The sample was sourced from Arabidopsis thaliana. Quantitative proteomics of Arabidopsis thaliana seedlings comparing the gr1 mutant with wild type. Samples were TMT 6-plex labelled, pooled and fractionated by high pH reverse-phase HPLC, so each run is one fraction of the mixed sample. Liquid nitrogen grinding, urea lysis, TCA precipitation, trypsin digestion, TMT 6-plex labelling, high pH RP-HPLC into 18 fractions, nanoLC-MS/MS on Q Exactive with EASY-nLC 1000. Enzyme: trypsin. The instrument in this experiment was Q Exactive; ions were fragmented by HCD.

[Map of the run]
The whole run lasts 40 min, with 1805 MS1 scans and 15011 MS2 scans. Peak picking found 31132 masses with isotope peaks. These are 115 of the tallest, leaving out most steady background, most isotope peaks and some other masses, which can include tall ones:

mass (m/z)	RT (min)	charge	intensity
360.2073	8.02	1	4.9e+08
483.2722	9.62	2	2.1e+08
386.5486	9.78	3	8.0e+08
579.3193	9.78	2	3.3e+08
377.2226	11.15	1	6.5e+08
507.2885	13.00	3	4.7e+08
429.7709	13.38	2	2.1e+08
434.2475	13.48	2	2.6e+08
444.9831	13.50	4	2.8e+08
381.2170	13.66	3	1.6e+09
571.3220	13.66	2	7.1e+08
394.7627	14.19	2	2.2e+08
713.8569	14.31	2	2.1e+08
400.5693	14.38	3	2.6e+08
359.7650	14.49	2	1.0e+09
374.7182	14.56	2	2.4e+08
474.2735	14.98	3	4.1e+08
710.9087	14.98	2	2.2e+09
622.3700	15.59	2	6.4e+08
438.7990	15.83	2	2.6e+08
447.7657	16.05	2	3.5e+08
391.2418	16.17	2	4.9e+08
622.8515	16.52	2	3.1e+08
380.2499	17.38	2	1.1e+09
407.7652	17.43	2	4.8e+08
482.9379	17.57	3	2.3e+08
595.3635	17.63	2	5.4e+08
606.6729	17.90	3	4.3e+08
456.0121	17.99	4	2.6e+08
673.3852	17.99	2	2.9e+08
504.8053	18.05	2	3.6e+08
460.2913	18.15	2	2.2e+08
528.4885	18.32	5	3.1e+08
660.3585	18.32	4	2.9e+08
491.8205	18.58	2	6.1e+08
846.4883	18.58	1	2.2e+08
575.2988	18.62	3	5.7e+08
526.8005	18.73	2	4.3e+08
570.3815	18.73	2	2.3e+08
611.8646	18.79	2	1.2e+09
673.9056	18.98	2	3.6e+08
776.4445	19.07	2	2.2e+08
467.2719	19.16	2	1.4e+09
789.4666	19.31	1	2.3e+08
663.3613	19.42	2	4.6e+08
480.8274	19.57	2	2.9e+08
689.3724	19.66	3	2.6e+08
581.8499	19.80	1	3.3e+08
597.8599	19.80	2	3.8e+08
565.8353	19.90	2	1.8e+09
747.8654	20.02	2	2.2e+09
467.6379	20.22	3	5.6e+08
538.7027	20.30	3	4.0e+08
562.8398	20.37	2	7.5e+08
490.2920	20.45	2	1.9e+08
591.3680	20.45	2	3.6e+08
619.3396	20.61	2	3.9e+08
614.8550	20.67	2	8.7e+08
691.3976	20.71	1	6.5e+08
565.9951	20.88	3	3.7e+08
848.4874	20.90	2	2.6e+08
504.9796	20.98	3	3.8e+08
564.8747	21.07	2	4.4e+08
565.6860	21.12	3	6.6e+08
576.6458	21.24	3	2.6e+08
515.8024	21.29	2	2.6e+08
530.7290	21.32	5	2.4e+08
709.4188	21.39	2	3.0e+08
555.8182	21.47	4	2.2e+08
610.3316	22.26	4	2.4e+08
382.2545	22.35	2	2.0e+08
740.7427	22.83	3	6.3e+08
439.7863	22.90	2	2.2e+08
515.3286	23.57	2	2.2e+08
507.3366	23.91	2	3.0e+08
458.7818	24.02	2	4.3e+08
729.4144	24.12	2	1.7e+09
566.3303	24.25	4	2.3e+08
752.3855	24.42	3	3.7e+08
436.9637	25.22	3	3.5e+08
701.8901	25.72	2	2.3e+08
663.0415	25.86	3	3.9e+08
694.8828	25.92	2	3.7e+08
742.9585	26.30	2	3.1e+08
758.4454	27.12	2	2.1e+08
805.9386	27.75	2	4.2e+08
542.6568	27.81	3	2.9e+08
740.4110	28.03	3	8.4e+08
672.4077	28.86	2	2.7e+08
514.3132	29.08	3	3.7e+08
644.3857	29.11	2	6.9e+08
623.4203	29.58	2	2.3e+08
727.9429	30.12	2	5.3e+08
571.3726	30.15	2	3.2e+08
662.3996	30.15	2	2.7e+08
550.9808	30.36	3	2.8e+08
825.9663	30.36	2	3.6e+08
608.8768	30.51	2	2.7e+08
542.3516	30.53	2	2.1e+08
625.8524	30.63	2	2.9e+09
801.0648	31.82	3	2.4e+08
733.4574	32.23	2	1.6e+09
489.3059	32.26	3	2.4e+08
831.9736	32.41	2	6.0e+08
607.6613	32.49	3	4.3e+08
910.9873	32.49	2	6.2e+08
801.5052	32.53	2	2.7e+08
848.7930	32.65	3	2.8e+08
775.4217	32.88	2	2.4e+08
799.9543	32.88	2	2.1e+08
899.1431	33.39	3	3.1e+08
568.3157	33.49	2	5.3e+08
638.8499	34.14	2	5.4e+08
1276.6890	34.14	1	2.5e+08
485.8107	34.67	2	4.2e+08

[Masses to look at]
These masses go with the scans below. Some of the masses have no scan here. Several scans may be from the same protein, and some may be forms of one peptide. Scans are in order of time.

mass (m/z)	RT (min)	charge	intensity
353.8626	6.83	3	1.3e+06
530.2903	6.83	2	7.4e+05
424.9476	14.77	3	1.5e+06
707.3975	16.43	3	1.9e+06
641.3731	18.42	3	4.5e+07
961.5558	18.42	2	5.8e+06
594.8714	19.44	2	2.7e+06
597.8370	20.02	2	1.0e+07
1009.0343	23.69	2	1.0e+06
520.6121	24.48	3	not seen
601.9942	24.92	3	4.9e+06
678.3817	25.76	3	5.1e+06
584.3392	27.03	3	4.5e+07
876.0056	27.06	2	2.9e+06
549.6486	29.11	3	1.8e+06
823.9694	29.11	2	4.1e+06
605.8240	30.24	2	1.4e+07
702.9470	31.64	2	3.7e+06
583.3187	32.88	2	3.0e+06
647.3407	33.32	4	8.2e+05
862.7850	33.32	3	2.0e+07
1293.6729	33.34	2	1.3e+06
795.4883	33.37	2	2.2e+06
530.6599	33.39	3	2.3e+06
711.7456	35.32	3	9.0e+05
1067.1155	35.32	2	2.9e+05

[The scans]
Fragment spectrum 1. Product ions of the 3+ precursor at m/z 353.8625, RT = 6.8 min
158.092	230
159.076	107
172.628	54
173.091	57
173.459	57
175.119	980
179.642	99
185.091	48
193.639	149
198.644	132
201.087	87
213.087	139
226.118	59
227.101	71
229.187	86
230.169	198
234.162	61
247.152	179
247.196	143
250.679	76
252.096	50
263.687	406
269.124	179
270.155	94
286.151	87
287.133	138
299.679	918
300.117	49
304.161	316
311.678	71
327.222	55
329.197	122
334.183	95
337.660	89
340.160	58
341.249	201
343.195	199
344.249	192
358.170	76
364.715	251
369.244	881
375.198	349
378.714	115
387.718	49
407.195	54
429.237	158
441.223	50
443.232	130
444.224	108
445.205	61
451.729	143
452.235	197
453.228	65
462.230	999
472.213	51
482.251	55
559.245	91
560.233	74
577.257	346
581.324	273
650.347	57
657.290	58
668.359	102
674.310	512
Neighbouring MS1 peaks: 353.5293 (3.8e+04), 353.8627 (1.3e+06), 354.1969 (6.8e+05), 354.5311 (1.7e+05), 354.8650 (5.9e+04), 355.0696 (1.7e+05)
Best candidate: (tmt)-RPDSAER
Confidence: firm, 99%
Interpreted peaks:
y1	175.119
y2	304.161
y3	375.198
y4	462.230
y5	577.257
y6	674.310
y6++	337.660
b1++	193.639
b3++	299.679
b4++	343.195
b5++	378.714
b6++	443.232
y1-NH3	158.092
y2-H2O	286.151
y2-NH3	287.133
y3-NH3	358.170
y4-H2O	444.224
y4-NH3	445.205
y5-H2O	559.245
y5-NH3	560.233
b3-NH3	581.324
b4-NH3	668.359
internal-SA	159.076
internal-AE-CO	173.091
internal-PD-CO	185.091
internal-AE	201.087
internal-PD	213.087
internal-PDS	300.117
whole tag	230.169

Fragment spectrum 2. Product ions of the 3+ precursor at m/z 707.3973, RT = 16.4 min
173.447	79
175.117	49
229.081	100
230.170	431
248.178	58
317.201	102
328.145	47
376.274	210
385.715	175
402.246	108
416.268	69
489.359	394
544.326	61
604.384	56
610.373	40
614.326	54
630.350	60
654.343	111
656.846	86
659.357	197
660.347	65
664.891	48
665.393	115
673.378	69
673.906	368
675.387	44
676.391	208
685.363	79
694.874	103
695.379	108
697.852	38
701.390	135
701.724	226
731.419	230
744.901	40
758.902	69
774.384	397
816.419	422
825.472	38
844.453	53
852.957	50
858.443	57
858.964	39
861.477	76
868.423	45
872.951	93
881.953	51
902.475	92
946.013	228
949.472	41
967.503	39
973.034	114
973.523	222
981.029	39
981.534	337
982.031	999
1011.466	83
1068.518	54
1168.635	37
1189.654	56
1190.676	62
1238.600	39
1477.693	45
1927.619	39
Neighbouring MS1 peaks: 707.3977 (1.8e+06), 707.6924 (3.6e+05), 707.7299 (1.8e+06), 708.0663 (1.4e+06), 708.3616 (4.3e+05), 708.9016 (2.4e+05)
Best candidate: (tmt)-SVQDDQK(tmt)EQDIK(tmt)
Confidence: firm, 99%
Interpreted peaks:
y1	376.274
y2	489.359
y3	604.384
y5	861.477
y7++	673.906
y8++	731.419
y10++	852.957
b1	317.201
b2	416.268
b3	544.326
b4	659.357
b5	774.384
b7++	630.350
b8++	694.874
b9++	758.902
b10++	816.419
b11++	872.951
y5-NH3	844.453
y7-H2O++	664.891
y7-NH3++	665.393
p-H2O+++	701.390
p-NH3+++	701.724
whole tag	230.170
b8++ isotope	695.379

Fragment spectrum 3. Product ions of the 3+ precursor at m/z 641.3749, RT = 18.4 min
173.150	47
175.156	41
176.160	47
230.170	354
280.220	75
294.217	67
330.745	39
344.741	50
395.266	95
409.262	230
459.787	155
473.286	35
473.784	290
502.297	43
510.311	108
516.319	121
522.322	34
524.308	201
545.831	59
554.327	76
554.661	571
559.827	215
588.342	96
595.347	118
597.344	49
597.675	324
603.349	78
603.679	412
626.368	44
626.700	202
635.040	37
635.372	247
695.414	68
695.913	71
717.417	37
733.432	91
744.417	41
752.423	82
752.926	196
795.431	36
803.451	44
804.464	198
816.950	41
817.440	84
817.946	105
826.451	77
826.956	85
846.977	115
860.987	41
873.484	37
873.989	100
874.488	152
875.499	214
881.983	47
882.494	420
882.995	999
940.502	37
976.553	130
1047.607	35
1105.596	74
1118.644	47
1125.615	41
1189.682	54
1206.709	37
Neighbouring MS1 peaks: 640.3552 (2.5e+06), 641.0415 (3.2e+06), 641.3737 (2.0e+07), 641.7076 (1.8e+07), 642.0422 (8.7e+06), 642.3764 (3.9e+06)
Best candidate: (tmt)-K(tmt)TEETAAK(tmt)DEL
Confidence: firm, 99%
Interpreted peaks:
y4	733.432
y5	804.464
y6	875.499
y7	976.553
y8	1105.596
b1++	294.217
b2++	344.741
b3++	409.262
b4++	473.784
b5	1047.607
b5++	524.308
b6	1118.644
b6++	559.827
b7	1189.682
b7++	595.347
p-H2O+++	635.372
whole tag	230.170

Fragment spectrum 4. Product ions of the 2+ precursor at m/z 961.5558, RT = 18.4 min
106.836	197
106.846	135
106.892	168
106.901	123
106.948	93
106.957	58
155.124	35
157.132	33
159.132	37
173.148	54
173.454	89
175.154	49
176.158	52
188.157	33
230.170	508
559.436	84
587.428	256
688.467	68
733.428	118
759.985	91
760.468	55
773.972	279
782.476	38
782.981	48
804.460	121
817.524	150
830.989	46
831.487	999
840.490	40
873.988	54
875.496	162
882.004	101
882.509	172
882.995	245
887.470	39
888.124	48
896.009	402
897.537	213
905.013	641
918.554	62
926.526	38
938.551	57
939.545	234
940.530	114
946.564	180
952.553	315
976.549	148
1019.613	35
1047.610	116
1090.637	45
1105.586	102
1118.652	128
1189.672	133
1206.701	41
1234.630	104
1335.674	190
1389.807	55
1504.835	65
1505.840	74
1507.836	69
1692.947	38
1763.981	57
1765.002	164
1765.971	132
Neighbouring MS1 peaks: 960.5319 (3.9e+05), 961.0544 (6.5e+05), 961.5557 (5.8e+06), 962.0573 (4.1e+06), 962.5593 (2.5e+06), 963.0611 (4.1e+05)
Same neutral mass as scan 3, in a different charge state and at about the same time. Shared peaks include that scan's b5, b6, b7, y4, y5, y6, y7 and y8.
Best candidate: (tmt)-K(tmt)TEETAAK(tmt)DEL
Confidence: firm, 99%
Interpreted peaks:
y4	733.428
y5	804.460
y6	875.496
y7	976.549
y8	1105.586
y9	1234.630
y10	1335.674
b1	587.428
b2	688.467
b3	817.524
b4	946.564
b5	1047.610
b6	1118.652
b7	1189.672
b8++	773.972
b9++	831.487
b10++	896.009
a1	559.436
a5	1019.613
p-H2O++	952.553
whole tag	230.170

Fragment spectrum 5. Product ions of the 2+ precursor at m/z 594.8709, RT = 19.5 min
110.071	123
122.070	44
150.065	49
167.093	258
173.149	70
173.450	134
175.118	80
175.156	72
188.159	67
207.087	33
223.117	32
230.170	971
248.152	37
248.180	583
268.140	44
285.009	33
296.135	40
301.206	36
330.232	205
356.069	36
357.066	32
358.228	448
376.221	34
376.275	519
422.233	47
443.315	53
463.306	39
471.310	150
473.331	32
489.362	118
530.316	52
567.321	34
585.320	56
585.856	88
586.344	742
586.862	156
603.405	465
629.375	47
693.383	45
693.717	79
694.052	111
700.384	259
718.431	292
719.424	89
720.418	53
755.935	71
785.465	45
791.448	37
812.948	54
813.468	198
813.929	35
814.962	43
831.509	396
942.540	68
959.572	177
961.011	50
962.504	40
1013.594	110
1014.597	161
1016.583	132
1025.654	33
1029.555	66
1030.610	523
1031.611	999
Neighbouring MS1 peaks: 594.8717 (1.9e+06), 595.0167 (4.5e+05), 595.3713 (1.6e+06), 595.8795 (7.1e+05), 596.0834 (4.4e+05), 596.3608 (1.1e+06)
Best candidate: no confident match

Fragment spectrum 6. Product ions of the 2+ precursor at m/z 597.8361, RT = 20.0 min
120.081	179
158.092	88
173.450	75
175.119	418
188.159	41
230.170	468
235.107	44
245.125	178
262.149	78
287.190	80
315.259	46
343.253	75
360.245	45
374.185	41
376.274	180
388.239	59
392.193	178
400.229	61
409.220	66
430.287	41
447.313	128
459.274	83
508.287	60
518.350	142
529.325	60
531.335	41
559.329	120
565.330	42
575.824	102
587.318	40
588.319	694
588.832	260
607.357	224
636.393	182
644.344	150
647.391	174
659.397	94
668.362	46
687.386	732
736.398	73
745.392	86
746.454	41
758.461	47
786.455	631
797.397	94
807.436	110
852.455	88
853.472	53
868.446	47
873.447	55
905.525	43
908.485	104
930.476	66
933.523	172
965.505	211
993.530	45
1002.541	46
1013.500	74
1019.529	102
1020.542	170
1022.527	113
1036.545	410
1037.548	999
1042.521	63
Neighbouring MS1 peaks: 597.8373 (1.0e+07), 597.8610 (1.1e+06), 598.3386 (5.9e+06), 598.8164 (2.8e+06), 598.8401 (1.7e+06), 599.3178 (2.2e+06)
Best candidate: (tmt)-GTAEVVFSR
Confidence: firm, 99%
Interpreted peaks:
y1	175.119
y2	262.149
y3	409.220
y4	508.287
y5	607.357
y6	736.398
y7	807.436
y8	908.485
b1	287.190
b2	388.239
b3	459.274
b4	588.319
b5	687.386
b6	786.455
b7	933.523
y1-NH3	158.092
y2-NH3	245.125
y3-NH3	392.193
b8-H2O	1002.541
a2	360.245
a6	758.461
a7	905.525
p-H2O++	588.832
internal-FS	235.107
imm(F)	120.081
whole tag	230.170

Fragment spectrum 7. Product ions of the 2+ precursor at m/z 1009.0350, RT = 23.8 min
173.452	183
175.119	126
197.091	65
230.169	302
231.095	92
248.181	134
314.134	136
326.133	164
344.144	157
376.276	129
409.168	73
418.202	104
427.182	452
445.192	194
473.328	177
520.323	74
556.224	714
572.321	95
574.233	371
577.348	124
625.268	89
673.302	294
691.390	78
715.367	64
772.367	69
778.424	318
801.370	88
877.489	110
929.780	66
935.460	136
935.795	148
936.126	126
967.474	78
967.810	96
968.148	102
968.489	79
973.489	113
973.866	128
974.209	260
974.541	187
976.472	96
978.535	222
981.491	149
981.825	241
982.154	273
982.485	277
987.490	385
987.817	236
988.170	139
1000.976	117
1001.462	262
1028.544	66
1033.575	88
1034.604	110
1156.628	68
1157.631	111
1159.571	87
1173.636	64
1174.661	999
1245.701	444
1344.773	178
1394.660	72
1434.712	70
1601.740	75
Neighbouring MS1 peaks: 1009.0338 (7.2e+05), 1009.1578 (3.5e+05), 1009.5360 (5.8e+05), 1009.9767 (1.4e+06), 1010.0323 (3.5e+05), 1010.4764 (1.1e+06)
Best candidate: (ac)-ATETEVVAPVTVSNGGSK(tmt)
Confidence: firm, 99%
Interpreted peaks:
y1	376.276
y3	520.323
y4	577.348
y5	691.390
y6	778.424
y7	877.489
y8	978.535
y10	1174.661
y11	1245.701
y12	1344.773
b3	344.144
b4	445.192
b5	574.233
b6	673.302
b7	772.367
y10-NH3	1157.631
b2-H2O	197.091
b3-H2O	326.133
b4-H2O	427.182
b5-H2O	556.224
internal-TE	231.095
whole tag	230.169

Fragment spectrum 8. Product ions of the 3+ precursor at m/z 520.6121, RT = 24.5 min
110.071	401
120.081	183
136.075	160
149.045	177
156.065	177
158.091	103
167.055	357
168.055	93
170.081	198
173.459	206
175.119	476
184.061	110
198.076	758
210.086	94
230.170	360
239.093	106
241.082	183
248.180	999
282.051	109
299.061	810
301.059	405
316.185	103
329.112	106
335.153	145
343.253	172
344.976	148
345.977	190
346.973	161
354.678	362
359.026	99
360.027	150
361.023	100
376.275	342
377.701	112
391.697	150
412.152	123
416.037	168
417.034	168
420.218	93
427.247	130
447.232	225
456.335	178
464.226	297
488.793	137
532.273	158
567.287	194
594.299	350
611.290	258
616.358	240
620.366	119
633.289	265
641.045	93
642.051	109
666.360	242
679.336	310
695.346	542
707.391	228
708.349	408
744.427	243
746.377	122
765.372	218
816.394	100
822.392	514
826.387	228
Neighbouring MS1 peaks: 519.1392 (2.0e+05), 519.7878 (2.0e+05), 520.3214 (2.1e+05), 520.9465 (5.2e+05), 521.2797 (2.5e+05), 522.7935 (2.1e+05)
Best candidate: (tmt)-LLC(cam)QHFELDR
Confidence: firm, 99%
Interpreted peaks:
y1	175.119
y4	532.273
y5	679.336
y6	816.394
b1	343.253
b2	456.335
b3	616.358
b4	744.427
y1-NH3	158.091
y7-NH3++	464.226
imm(H)	110.071
imm(F)	120.081
whole tag	230.170

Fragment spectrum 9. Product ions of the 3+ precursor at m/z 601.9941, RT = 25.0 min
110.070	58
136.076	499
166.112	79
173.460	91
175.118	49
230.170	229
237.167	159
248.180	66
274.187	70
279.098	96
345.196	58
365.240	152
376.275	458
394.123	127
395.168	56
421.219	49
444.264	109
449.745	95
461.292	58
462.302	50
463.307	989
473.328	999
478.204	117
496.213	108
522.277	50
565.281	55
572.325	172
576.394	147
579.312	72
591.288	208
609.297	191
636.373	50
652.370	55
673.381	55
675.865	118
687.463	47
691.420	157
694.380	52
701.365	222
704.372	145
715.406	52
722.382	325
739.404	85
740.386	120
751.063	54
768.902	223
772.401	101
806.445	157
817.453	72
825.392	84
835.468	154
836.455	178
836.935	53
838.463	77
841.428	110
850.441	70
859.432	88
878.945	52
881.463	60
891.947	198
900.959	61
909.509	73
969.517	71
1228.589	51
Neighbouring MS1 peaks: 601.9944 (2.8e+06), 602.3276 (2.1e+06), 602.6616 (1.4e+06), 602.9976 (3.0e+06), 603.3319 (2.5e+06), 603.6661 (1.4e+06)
Best candidate: EQHTLIIYDDLSK(tmt)
Confidence: firm, 99%
Interpreted peaks:
y1	376.275
y2	463.307
y3	576.394
y4	691.420
y5	806.445
y6	969.517
b3	395.168
b4	496.213
b5	609.297
b6	722.382
b7	835.468
b10	1228.589
b4-H2O	478.204
b5-H2O	591.288
b6-H2O	704.372
b7-H2O	817.453
internal-YD	279.098
internal-YDD	394.123
imm(H)	110.070
imm(Y)	136.076
whole tag	230.170

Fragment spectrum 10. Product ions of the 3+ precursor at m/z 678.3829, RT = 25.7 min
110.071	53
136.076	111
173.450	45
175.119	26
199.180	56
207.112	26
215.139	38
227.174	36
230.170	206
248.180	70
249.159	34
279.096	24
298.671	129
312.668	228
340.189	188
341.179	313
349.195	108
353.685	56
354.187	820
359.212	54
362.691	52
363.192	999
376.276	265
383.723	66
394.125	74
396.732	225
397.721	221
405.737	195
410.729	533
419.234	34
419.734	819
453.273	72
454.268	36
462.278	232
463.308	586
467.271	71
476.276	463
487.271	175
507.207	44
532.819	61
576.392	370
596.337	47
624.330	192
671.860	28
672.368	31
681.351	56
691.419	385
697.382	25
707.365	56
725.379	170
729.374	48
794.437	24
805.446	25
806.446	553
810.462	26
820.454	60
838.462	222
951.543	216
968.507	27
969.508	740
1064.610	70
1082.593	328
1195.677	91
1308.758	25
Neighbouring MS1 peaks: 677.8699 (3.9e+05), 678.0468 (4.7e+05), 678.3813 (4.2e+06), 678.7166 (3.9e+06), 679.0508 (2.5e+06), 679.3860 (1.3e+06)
Relative to scan 9, this peptide measures about 229.17 Da heavier. The peaks in common include scan 9's y1, y2, y3, y4, y5 and y6. Moved by the same mass: that scan's b3 to 624.330, b4 to 725.379, b5 to 838.462, b6 to 951.543.
Best candidate: (tmt)-EQHTLIIYDDLSK(tmt)
Confidence: firm, 99%
Interpreted peaks:
y1	376.276
y2	463.308
y3	576.392
y4	691.419
y5	806.446
y6	969.508
y7	1082.593
y8	1195.677
y9	1308.758
b1	359.212
b2	487.271
b3	624.330
b3++	312.668
b4	725.379
b4++	363.192
b5	838.462
b5++	419.734
b6	951.543
b6++	476.276
b7++	532.819
b9++	671.860
b10++	729.374
b4-H2O	707.365
b4-H2O++	354.187
b5-H2O	820.454
b5-H2O++	410.729
b6-H2O++	467.271
a3	596.337
a4	697.382
a5	810.462
internal-LI-CO	199.180
internal-TL	215.139
internal-LI	227.174
internal-YD	279.096
internal-YDD	394.125
internal-IYDD	507.207
imm(H)	110.071
imm(Y)	136.076
whole tag	230.170

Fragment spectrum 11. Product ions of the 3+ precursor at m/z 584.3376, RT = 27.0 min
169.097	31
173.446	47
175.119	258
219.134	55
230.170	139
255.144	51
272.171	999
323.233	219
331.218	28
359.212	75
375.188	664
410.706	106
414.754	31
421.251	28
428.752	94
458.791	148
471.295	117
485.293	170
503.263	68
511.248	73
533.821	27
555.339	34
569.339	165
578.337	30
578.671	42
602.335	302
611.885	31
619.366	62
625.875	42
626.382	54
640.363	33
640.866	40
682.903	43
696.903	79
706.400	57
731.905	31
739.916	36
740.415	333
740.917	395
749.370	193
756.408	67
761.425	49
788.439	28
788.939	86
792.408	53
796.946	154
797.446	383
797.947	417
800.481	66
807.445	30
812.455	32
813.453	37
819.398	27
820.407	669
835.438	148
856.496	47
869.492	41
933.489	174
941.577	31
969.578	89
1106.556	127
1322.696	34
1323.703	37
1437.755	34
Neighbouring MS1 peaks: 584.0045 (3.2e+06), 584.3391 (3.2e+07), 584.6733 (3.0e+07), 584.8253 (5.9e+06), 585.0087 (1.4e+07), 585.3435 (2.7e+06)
Best candidate: (tmt)-ELFSEVGDLK(tmt)R
Confidence: good, 90%
Interpreted peaks:
y1	175.119
y3++	323.233
y6++	458.791
y9++	640.363
y10++	696.903
b1	359.212
b3	619.366
b4	706.400
b5	835.438
b8	1106.556
y5-NH3	800.481
a1	331.218
a5	807.445
p-H2O+++	578.337
p-NH3+++	578.671
whole tag	230.170
y9++ isotope	640.866

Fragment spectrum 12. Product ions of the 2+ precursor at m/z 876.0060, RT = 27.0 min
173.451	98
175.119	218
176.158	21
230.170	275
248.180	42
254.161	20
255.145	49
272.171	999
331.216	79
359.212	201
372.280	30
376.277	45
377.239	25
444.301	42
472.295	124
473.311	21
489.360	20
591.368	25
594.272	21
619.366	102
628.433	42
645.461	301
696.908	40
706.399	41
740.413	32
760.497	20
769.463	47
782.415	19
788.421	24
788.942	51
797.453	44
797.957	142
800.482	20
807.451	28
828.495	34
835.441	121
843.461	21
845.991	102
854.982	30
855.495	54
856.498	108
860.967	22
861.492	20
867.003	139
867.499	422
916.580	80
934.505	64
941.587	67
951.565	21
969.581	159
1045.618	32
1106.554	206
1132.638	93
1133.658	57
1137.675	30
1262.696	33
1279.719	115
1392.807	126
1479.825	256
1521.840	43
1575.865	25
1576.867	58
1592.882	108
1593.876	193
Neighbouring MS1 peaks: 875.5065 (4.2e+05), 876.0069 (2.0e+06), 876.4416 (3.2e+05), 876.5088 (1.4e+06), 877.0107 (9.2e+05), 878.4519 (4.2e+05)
The same neutral mass as scan 11, at another charge and at about the same time. The peaks in common include that scan's b1, b3, b4, b5, b8, y1 and y10++.
Best candidate: (tmt)-ELFSEVGDLK(tmt)R
Confidence: firm, 99%
Interpreted peaks:
y1	175.119
y3	645.461
y4	760.497
y6	916.580
y7	1045.618
y8	1132.638
y9	1279.719
y10	1392.807
y10++	696.908
b1	359.212
b2	472.295
b3	619.366
b4	706.399
b5	835.441
b6	934.505
b8	1106.554
b10++	788.942
y3-NH3	628.433
y5-NH3	800.482
y9-NH3	1262.696
a1	331.216
a2	444.301
a3	591.368
p-H2O++	867.003
p-NH3++	867.499
whole tag	230.170

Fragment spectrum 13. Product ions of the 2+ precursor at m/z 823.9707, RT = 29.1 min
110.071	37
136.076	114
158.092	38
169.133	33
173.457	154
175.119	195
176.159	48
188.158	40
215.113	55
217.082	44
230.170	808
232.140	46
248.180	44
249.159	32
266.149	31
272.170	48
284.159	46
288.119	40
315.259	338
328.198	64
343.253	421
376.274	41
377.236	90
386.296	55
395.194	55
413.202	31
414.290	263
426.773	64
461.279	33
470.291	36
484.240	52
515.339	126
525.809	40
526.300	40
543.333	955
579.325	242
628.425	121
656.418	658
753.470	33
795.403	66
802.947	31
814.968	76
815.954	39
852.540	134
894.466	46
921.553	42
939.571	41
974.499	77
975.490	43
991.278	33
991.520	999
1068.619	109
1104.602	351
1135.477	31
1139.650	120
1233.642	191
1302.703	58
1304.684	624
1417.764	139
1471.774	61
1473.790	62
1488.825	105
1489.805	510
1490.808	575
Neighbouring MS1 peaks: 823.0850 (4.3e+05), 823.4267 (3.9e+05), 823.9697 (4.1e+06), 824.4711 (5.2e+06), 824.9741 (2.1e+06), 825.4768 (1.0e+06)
Best candidate: (tmt)-IAQ(deam)IPVSEAYLGR
Confidence: firm, 99%
Interpreted peaks:
y1	175.119
y2	232.140
y5	579.325
y7	795.403
y8	894.466
y9	991.520
y10	1104.602
y11	1233.642
y12	1304.684
b1	343.253
b2	414.290
b3	543.333
b4	656.418
b5	753.470
b6	852.540
b7	939.571
b8	1068.619
b9	1139.650
b10	1302.703
y1-NH3	158.092
y2-NH3	215.113
y3-NH3	328.198
y9-NH3	974.499
b7-H2O	921.553
a1	315.259
a2	386.296
a3	515.339
a4	628.425
p-H2O++	814.968
internal-SE	217.082
internal-PVS-H2O	266.149
internal-PVS	284.159
internal-SEA	288.119
internal-PVSE	413.202
internal-PVSEA	484.240
imm(Y)	136.076
whole tag	230.170

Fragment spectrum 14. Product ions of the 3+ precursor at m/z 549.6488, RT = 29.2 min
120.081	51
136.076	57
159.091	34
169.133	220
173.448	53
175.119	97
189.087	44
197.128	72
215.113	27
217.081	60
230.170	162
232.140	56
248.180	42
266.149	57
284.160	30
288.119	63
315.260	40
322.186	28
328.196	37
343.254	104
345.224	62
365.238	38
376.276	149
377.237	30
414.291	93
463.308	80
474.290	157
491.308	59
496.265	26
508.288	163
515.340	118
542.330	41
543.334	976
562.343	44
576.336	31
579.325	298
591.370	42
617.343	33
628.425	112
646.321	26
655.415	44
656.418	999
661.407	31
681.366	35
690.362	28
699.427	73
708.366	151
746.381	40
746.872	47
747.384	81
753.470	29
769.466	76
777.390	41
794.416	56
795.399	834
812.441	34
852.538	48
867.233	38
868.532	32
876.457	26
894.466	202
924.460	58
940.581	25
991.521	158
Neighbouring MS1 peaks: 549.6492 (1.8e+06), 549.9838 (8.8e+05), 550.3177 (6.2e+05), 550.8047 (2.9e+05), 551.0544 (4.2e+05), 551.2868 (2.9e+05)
Same neutral mass as scan 13, at another charge and at about the same time. Recurring here: that scan's b5, b6, y1, y2, y5, y7, y8 and y9.
Best candidate: (tmt)-IAQ(deam)IPVSEAYLGR
Confidence: firm, 99%
Interpreted peaks:
y1	175.119
y2	232.140
y3	345.224
y4	508.288
y5	579.325
y6	708.366
y7	795.399
y8	894.466
y9	991.521
y9++	496.265
b1	343.254
b2	414.291
b3	543.334
b4	656.418
b5	753.470
b6	852.538
y2-NH3	215.113
y3-NH3	328.196
y6-H2O	690.362
y7-H2O	777.390
y8-H2O	876.457
a1	315.260
a3	515.340
a4	628.425
internal-PV-CO	169.133
internal-SE-CO	189.087
internal-PV	197.128
internal-SE	217.081
internal-PVS-H2O	266.149
internal-PVS	284.160
internal-SEA	288.119
imm(Y)	136.076
whole tag	230.170

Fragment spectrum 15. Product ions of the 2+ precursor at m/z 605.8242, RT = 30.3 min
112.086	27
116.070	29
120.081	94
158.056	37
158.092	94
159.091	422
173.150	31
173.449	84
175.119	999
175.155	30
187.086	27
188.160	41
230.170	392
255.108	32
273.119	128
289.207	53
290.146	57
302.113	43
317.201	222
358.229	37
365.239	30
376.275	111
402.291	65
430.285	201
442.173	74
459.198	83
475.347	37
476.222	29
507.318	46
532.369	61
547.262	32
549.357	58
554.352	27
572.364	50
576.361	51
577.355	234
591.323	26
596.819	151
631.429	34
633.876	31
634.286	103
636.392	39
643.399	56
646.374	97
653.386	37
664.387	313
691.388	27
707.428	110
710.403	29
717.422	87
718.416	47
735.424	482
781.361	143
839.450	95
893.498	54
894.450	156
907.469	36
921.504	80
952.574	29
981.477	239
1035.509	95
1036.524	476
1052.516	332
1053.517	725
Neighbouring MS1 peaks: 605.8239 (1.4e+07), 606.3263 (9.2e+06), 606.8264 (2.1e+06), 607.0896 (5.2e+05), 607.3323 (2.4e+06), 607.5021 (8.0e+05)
Best candidate: (tmt)-SLFSAWDR
Confidence: firm, 99%
Interpreted peaks:
y1	175.119
y2	290.146
y3	476.222
y4	547.262
y5	634.286
y6	781.361
y7	894.450
b1	317.201
b2	430.285
b3	577.355
b4	664.387
b5	735.424
b6	921.504
b7	1036.524
y1-NH3	158.092
y2-NH3	273.119
y3-NH3	459.198
b4-H2O	646.374
b5-H2O	717.422
a1	289.207
a2	402.291
a3	549.357
a4	636.392
a5	707.428
p-H2O++	596.819
internal-WD	302.113
imm(R-NH3)	112.086
imm(F)	120.081
imm(W)	159.091
whole tag	230.170

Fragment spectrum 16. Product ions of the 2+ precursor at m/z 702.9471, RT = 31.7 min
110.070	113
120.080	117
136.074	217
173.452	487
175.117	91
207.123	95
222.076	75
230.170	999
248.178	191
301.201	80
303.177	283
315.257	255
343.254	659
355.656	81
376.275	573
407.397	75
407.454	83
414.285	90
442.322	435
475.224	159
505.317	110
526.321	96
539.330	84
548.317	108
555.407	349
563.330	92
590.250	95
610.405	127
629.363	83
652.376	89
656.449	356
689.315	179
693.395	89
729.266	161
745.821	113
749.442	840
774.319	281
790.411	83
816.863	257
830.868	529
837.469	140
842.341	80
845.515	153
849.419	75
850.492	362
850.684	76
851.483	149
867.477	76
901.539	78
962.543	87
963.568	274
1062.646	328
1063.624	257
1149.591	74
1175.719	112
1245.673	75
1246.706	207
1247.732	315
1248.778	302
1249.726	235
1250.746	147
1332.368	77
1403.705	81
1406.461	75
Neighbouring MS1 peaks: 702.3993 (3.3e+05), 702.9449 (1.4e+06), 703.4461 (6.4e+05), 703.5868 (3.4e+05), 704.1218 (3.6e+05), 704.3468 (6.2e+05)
Best candidate: (tmt)-LVLTPFEK(tmt)
Confidence: firm, 99%
Interpreted peaks:
y1	376.275
y2	505.317
y4	749.442
y5	850.492
y6	963.568
y7	1062.646
b1	343.254
b2	442.322
b3	555.407
b4	656.449
a1	315.257
imm(F)	120.080
whole tag	230.170

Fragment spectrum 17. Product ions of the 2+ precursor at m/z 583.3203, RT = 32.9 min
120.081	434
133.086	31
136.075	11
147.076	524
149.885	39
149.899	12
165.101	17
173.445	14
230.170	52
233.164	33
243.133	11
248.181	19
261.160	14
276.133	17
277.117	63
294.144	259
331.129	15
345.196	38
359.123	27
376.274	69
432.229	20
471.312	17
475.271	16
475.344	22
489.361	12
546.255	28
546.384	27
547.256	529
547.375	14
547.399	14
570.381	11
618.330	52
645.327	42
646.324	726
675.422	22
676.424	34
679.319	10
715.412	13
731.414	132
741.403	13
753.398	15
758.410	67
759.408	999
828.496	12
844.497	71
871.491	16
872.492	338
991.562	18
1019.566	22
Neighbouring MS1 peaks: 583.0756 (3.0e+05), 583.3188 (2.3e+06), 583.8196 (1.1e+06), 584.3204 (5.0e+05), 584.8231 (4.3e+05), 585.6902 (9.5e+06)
Best candidate: (tmt)-DSDVLLFQ
Confidence: firm, 99%
Interpreted peaks:
y1	147.076
y2	294.144
b1	345.196
b2	432.229
b3	547.256
b4	646.324
b5	759.408
b6	872.492
b7	1019.566
y2-H2O	276.133
y2-NH3	277.117
b5-H2O	741.403
a4	618.330
a5	731.414
a6	844.497
a7	991.562
internal-LF-CO	233.164
internal-LF	261.160
imm(F)	120.081
whole tag	230.170

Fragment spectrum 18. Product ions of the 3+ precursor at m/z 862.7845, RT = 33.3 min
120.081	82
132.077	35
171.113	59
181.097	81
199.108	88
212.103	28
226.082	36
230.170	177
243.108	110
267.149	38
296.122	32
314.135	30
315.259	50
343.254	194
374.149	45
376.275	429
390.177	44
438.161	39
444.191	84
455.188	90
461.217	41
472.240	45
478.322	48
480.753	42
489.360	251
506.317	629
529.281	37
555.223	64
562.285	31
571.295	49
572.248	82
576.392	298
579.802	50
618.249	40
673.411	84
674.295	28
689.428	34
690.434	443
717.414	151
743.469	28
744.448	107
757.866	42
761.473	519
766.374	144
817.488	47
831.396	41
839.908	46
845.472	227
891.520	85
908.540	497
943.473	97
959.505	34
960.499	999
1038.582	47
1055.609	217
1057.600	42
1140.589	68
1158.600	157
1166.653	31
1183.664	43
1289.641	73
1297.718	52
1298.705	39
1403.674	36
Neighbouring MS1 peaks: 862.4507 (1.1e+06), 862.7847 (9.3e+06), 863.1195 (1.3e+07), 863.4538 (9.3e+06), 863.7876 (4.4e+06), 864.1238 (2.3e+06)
Best candidate: (tmt)-LYPNQDPTMNQFFANSLK(tmt)
Confidence: firm, 99%
Interpreted peaks:
y1	376.275
y2	489.360
y3	576.392
y4	690.434
y5	761.473
y6	908.540
y7	1055.609
y8	1183.664
y9	1297.718
b1	343.254
b2	506.317
b4	717.414
b5	845.472
b6	960.499
b8	1158.600
b9	1289.641
b10	1403.674
y4-NH3	673.411
y5-NH3	744.448
y6-NH3	891.520
y7-NH3	1038.582
b6-NH3	943.473
b8-H2O	1140.589
a1	315.259
a2	478.322
internal-PT-CO	171.113
internal-PT-H2O	181.097
internal-PT	199.108
internal-PN	212.103
internal-NQ	243.108
internal-DPT-H2O	296.122
internal-DPT	314.135
internal-MNQ	374.149
internal-NQF	390.177
internal-PTMN	444.191
internal-PNQD	455.188
internal-PTMNQ	572.248
imm(F)	120.081
whole tag	230.170

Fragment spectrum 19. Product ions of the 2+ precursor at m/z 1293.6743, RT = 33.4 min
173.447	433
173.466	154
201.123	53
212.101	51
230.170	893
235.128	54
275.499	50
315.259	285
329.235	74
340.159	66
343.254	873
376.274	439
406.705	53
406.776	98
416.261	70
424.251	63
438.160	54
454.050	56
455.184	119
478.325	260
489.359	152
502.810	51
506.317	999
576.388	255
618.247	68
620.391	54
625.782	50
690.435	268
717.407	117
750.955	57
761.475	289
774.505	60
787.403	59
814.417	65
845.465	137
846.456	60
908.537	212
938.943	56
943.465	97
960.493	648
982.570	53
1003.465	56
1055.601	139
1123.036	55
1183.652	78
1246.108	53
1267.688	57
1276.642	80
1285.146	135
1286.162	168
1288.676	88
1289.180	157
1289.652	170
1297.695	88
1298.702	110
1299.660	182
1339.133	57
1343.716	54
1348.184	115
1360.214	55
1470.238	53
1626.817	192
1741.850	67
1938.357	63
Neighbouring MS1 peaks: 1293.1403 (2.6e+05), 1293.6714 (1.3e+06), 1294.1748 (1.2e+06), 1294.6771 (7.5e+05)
The same neutral mass as scan 18, at another charge and at about the same time. Shared peaks include that scan's y2, y3, y4, y5, y6, y7, y8 and y9.
Best candidate: (tmt)-LYPNQDPTMNQFFANSLK(tmt)
Confidence: firm, 99%
Interpreted peaks:
y1	376.274
y2	489.359
y3	576.388
y4	690.435
y5	761.475
y6	908.537
y7	1055.601
y8	1183.652
y9	1297.695
y12	1626.817
y13	1741.850
b1	343.254
b2	506.317
b4	717.407
b5	845.465
b6	960.493
b9	1289.652
b6-NH3	943.465
a1	315.259
a2	478.325
p-NH3++	1285.146
internal-SL	201.123
internal-PN	212.101
internal-PNQ	340.159
internal-PNQD	455.184
whole tag	230.170
y9 isotope	1298.702

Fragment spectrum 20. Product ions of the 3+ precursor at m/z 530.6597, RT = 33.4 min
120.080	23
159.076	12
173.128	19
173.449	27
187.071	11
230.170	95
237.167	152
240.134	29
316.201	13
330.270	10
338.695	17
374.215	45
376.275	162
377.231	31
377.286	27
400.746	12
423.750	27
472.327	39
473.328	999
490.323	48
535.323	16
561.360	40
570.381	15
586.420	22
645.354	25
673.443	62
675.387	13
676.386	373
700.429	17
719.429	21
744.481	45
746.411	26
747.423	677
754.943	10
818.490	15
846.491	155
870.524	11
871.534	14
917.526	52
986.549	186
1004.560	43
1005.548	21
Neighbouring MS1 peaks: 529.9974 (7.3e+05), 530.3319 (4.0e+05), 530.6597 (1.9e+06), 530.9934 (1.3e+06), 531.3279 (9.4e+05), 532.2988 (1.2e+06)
Best candidate: (tmt)-FIADAVASLPK(tmt)
Confidence: firm, 99%
Interpreted peaks:
y1	376.275
y2	473.328
y2++	237.167
y4	673.443
y5	744.481
b2	490.323
b3	561.360
b4	676.386
b5	747.423
b6	846.491
b7	917.526
b8	1004.560
b8-H2O	986.549
a5	719.429
a6	818.490
internal-AS	159.076
internal-AD	187.071
imm(F)	120.080
whole tag	230.170

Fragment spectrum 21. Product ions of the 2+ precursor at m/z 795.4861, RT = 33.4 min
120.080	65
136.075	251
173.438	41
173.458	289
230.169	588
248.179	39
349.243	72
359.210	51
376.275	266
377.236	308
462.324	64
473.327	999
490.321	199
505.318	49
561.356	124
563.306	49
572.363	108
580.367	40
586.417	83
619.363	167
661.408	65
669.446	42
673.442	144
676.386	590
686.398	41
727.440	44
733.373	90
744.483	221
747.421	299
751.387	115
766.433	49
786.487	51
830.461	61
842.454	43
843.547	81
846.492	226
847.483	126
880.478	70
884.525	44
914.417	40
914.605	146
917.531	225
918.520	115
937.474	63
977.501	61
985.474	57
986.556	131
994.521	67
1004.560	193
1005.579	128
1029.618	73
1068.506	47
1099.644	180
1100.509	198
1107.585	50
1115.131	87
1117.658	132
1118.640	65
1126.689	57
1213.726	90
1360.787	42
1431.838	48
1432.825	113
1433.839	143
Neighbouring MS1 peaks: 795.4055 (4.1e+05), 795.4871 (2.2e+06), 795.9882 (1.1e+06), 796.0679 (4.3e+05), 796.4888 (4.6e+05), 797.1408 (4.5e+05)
The same neutral mass as scan 20, at another charge and at about the same time. The peaks in common include scan 20's b5, b6, b7, b8, y1, y2, y4 and y5.
Best candidate: (tmt)-FIADAVASLPK(tmt)
Confidence: firm, 99%
Interpreted peaks:
y1	376.275
y2	473.327
y3	586.417
y4	673.442
y5	744.483
y6	843.547
y8	1029.618
y10	1213.726
b1	377.236
b2	490.321
b3	561.356
b4	676.386
b5	747.421
b6	846.492
b7	917.531
b8	1004.560
b9	1117.658
b8-H2O	986.556
b9-H2O	1099.644
a1	349.243
a2	462.324
p-H2O++	786.487
imm(F)	120.080
whole tag	230.169

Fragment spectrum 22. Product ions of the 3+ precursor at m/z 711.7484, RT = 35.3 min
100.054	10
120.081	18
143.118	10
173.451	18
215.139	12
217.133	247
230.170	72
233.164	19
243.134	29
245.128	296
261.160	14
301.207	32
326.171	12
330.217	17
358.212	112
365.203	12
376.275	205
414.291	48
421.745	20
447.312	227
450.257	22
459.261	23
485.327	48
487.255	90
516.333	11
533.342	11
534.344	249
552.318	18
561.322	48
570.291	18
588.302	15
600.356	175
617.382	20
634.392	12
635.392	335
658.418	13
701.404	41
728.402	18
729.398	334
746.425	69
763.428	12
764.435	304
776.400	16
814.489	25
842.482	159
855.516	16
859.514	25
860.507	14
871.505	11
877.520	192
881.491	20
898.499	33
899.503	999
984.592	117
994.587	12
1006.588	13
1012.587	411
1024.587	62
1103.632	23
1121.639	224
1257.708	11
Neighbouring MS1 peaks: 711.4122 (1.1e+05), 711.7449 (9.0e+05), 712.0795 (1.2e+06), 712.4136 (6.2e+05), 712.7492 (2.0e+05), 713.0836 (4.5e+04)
Best candidate: (tmt)-ALADELGIPFLETSAK(tmt)
Confidence: good, 90%
Interpreted peaks:
y1	376.275
y2	447.312
y3	534.344
y4	635.392
y5	764.435
y6	877.520
y7	1024.587
y8	1121.639
y8++	561.322
b1	301.207
b2	414.291
b3	485.327
b4	600.356
b5	729.398
b6	842.482
b7	899.503
b8	1012.587
y3-H2O	516.333
y4-H2O	617.382
y5-H2O	746.425
y6-H2O	859.514
y8-H2O	1103.632
y8-H2O++	552.318
b7-H2O	881.491
a5	701.404
a6	814.489
a7	871.505
a8	984.592
internal-EL-CO	215.139
internal-PF-CO	217.133
internal-FL-CO	233.164
internal-EL	243.134
internal-PF	245.128
internal-FL	261.160
internal-IPF	358.212
internal-PFLE	487.255
internal-PFLET	588.302
imm(F)	120.081
whole tag	230.170

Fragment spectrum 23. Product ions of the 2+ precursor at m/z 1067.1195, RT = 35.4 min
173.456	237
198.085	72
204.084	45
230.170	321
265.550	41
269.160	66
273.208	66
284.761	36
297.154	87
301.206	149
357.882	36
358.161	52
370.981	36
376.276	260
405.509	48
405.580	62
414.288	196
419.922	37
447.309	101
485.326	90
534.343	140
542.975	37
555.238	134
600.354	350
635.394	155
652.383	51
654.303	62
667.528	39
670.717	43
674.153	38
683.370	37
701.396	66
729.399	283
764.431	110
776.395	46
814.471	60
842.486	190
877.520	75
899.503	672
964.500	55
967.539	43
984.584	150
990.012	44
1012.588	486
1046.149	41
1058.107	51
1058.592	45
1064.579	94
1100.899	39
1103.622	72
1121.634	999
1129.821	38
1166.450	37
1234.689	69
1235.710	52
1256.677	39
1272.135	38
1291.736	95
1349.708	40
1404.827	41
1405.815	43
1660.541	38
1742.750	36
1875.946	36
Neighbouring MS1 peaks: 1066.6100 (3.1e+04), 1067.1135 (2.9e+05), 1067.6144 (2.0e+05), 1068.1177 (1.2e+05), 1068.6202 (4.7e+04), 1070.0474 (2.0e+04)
Same neutral mass as scan 22, in a different charge state and at about the same time. Shared peaks include that scan's b8, y1, y2, y3, y4, y5, y6 and y8.
Best candidate: (tmt)-ALADELGIPFLETSAK(tmt)
Confidence: good, 90%
Interpreted peaks:
y1	376.276
y2	447.309
y3	534.343
y4	635.394
y5	764.431
y6	877.520
y8	1121.634
y10	1291.736
y11	1404.827
b1	301.206
b2	414.288
b3	485.326
b4	600.354
b5	729.399
b6	842.486
b7	899.503
b8	1012.588
y8-H2O	1103.622
a1	273.208
a5	701.396
a8	984.584
p-H2O++	1058.107
p-NH3++	1058.592
internal-DEL	358.161
whole tag	230.170

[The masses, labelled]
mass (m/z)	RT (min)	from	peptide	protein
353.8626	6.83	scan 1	(tmt)-RPDSAER	TIF3F1
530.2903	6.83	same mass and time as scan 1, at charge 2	(tmt)-RPDSAER	TIF3F1
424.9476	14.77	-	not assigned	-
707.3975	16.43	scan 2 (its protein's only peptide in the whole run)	(tmt)-SVQDDQK(tmt)EQDIK(tmt)	GTG1 (or a close relative) (rests on one peptide)
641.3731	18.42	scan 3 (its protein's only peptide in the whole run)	(tmt)-K(tmt)TEETAAK(tmt)DEL	PDIL1-2 (rests on one peptide)
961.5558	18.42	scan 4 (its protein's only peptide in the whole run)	(tmt)-K(tmt)TEETAAK(tmt)DEL	PDIL1-2 (rests on one peptide)
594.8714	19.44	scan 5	not assigned	-
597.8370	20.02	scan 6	(tmt)-GTAEVVFSR	ALY2
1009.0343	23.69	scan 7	(ac)-ATETEVVAPVTVSNGGSK(tmt)	SBP1
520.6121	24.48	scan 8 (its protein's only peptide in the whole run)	(tmt)-LLC(cam)QHFELDR	hypothetical protein (A0A7G2F945) (rests on one peptide)
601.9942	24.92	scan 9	EQHTLIIYDDLSK(tmt)	atpA
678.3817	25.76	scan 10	(tmt)-EQHTLIIYDDLSK(tmt)	atpA
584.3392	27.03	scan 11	(tmt)-ELFSEVGDLK(tmt)R	ALY2
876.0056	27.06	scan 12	(tmt)-ELFSEVGDLK(tmt)R	ALY2
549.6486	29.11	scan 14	(tmt)-IAQ(deam)IPVSEAYLGR	atpA
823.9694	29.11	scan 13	(tmt)-IAQ(deam)IPVSEAYLGR	atpA
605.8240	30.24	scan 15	(tmt)-SLFSAWDR	SBP1 (or a close relative)
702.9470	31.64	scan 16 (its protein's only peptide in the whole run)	(tmt)-LVLTPFEK(tmt)	LSG1-1 (or a close relative) (rests on one peptide)
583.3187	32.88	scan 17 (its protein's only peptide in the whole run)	(tmt)-DSDVLLFQ	PPPDE domain-containing protein (A0A178V2G6) (rests on one peptide)
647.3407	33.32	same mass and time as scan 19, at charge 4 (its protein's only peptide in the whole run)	(tmt)-LYPNQDPTMNQFFANSLK(tmt)	PER12 (rests on one peptide)
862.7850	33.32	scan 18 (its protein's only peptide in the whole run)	(tmt)-LYPNQDPTMNQFFANSLK(tmt)	PER12 (rests on one peptide)
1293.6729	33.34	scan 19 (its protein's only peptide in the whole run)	(tmt)-LYPNQDPTMNQFFANSLK(tmt)	PER12 (rests on one peptide)
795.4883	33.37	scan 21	(tmt)-FIADAVASLPK(tmt)	TIF3F1
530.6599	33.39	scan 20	(tmt)-FIADAVASLPK(tmt)	TIF3F1
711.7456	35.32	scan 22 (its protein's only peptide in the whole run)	(tmt)-ALADELGIPFLETSAK(tmt)	RABD1 (rests on one peptide)
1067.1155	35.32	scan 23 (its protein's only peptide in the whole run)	(tmt)-ALADELGIPFLETSAK(tmt)	RABD1 (rests on one peptide)

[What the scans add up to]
- Scans 1, 20 and 21: 2 peptides of Eukaryotic translation initiation factor 3 subunit F (TIF3F1, O04202). These scans cover residues 45-51 and 239-249 of its 293 residues.
- Scans 6, 11 and 12: 2 peptides of THO complex subunit 4B (ALY2, Q8L719). These scans cover residues 126-136 and 149-157 of its 292 residues.
- Scans 7 and 15: 2 peptides of Selenium-binding protein 1 (SBP1, O23264). These scans cover residues 2-19 and 422-429 of its 490 residues. 1 of the peptides could also come from a close relative.
- Scans 9, 10, 13 and 14: 2 peptides of ATP synthase subunit alpha, chloroplastic (atpA, P56757). These scans cover residues 95-107 and 254-266 of its 507 residues.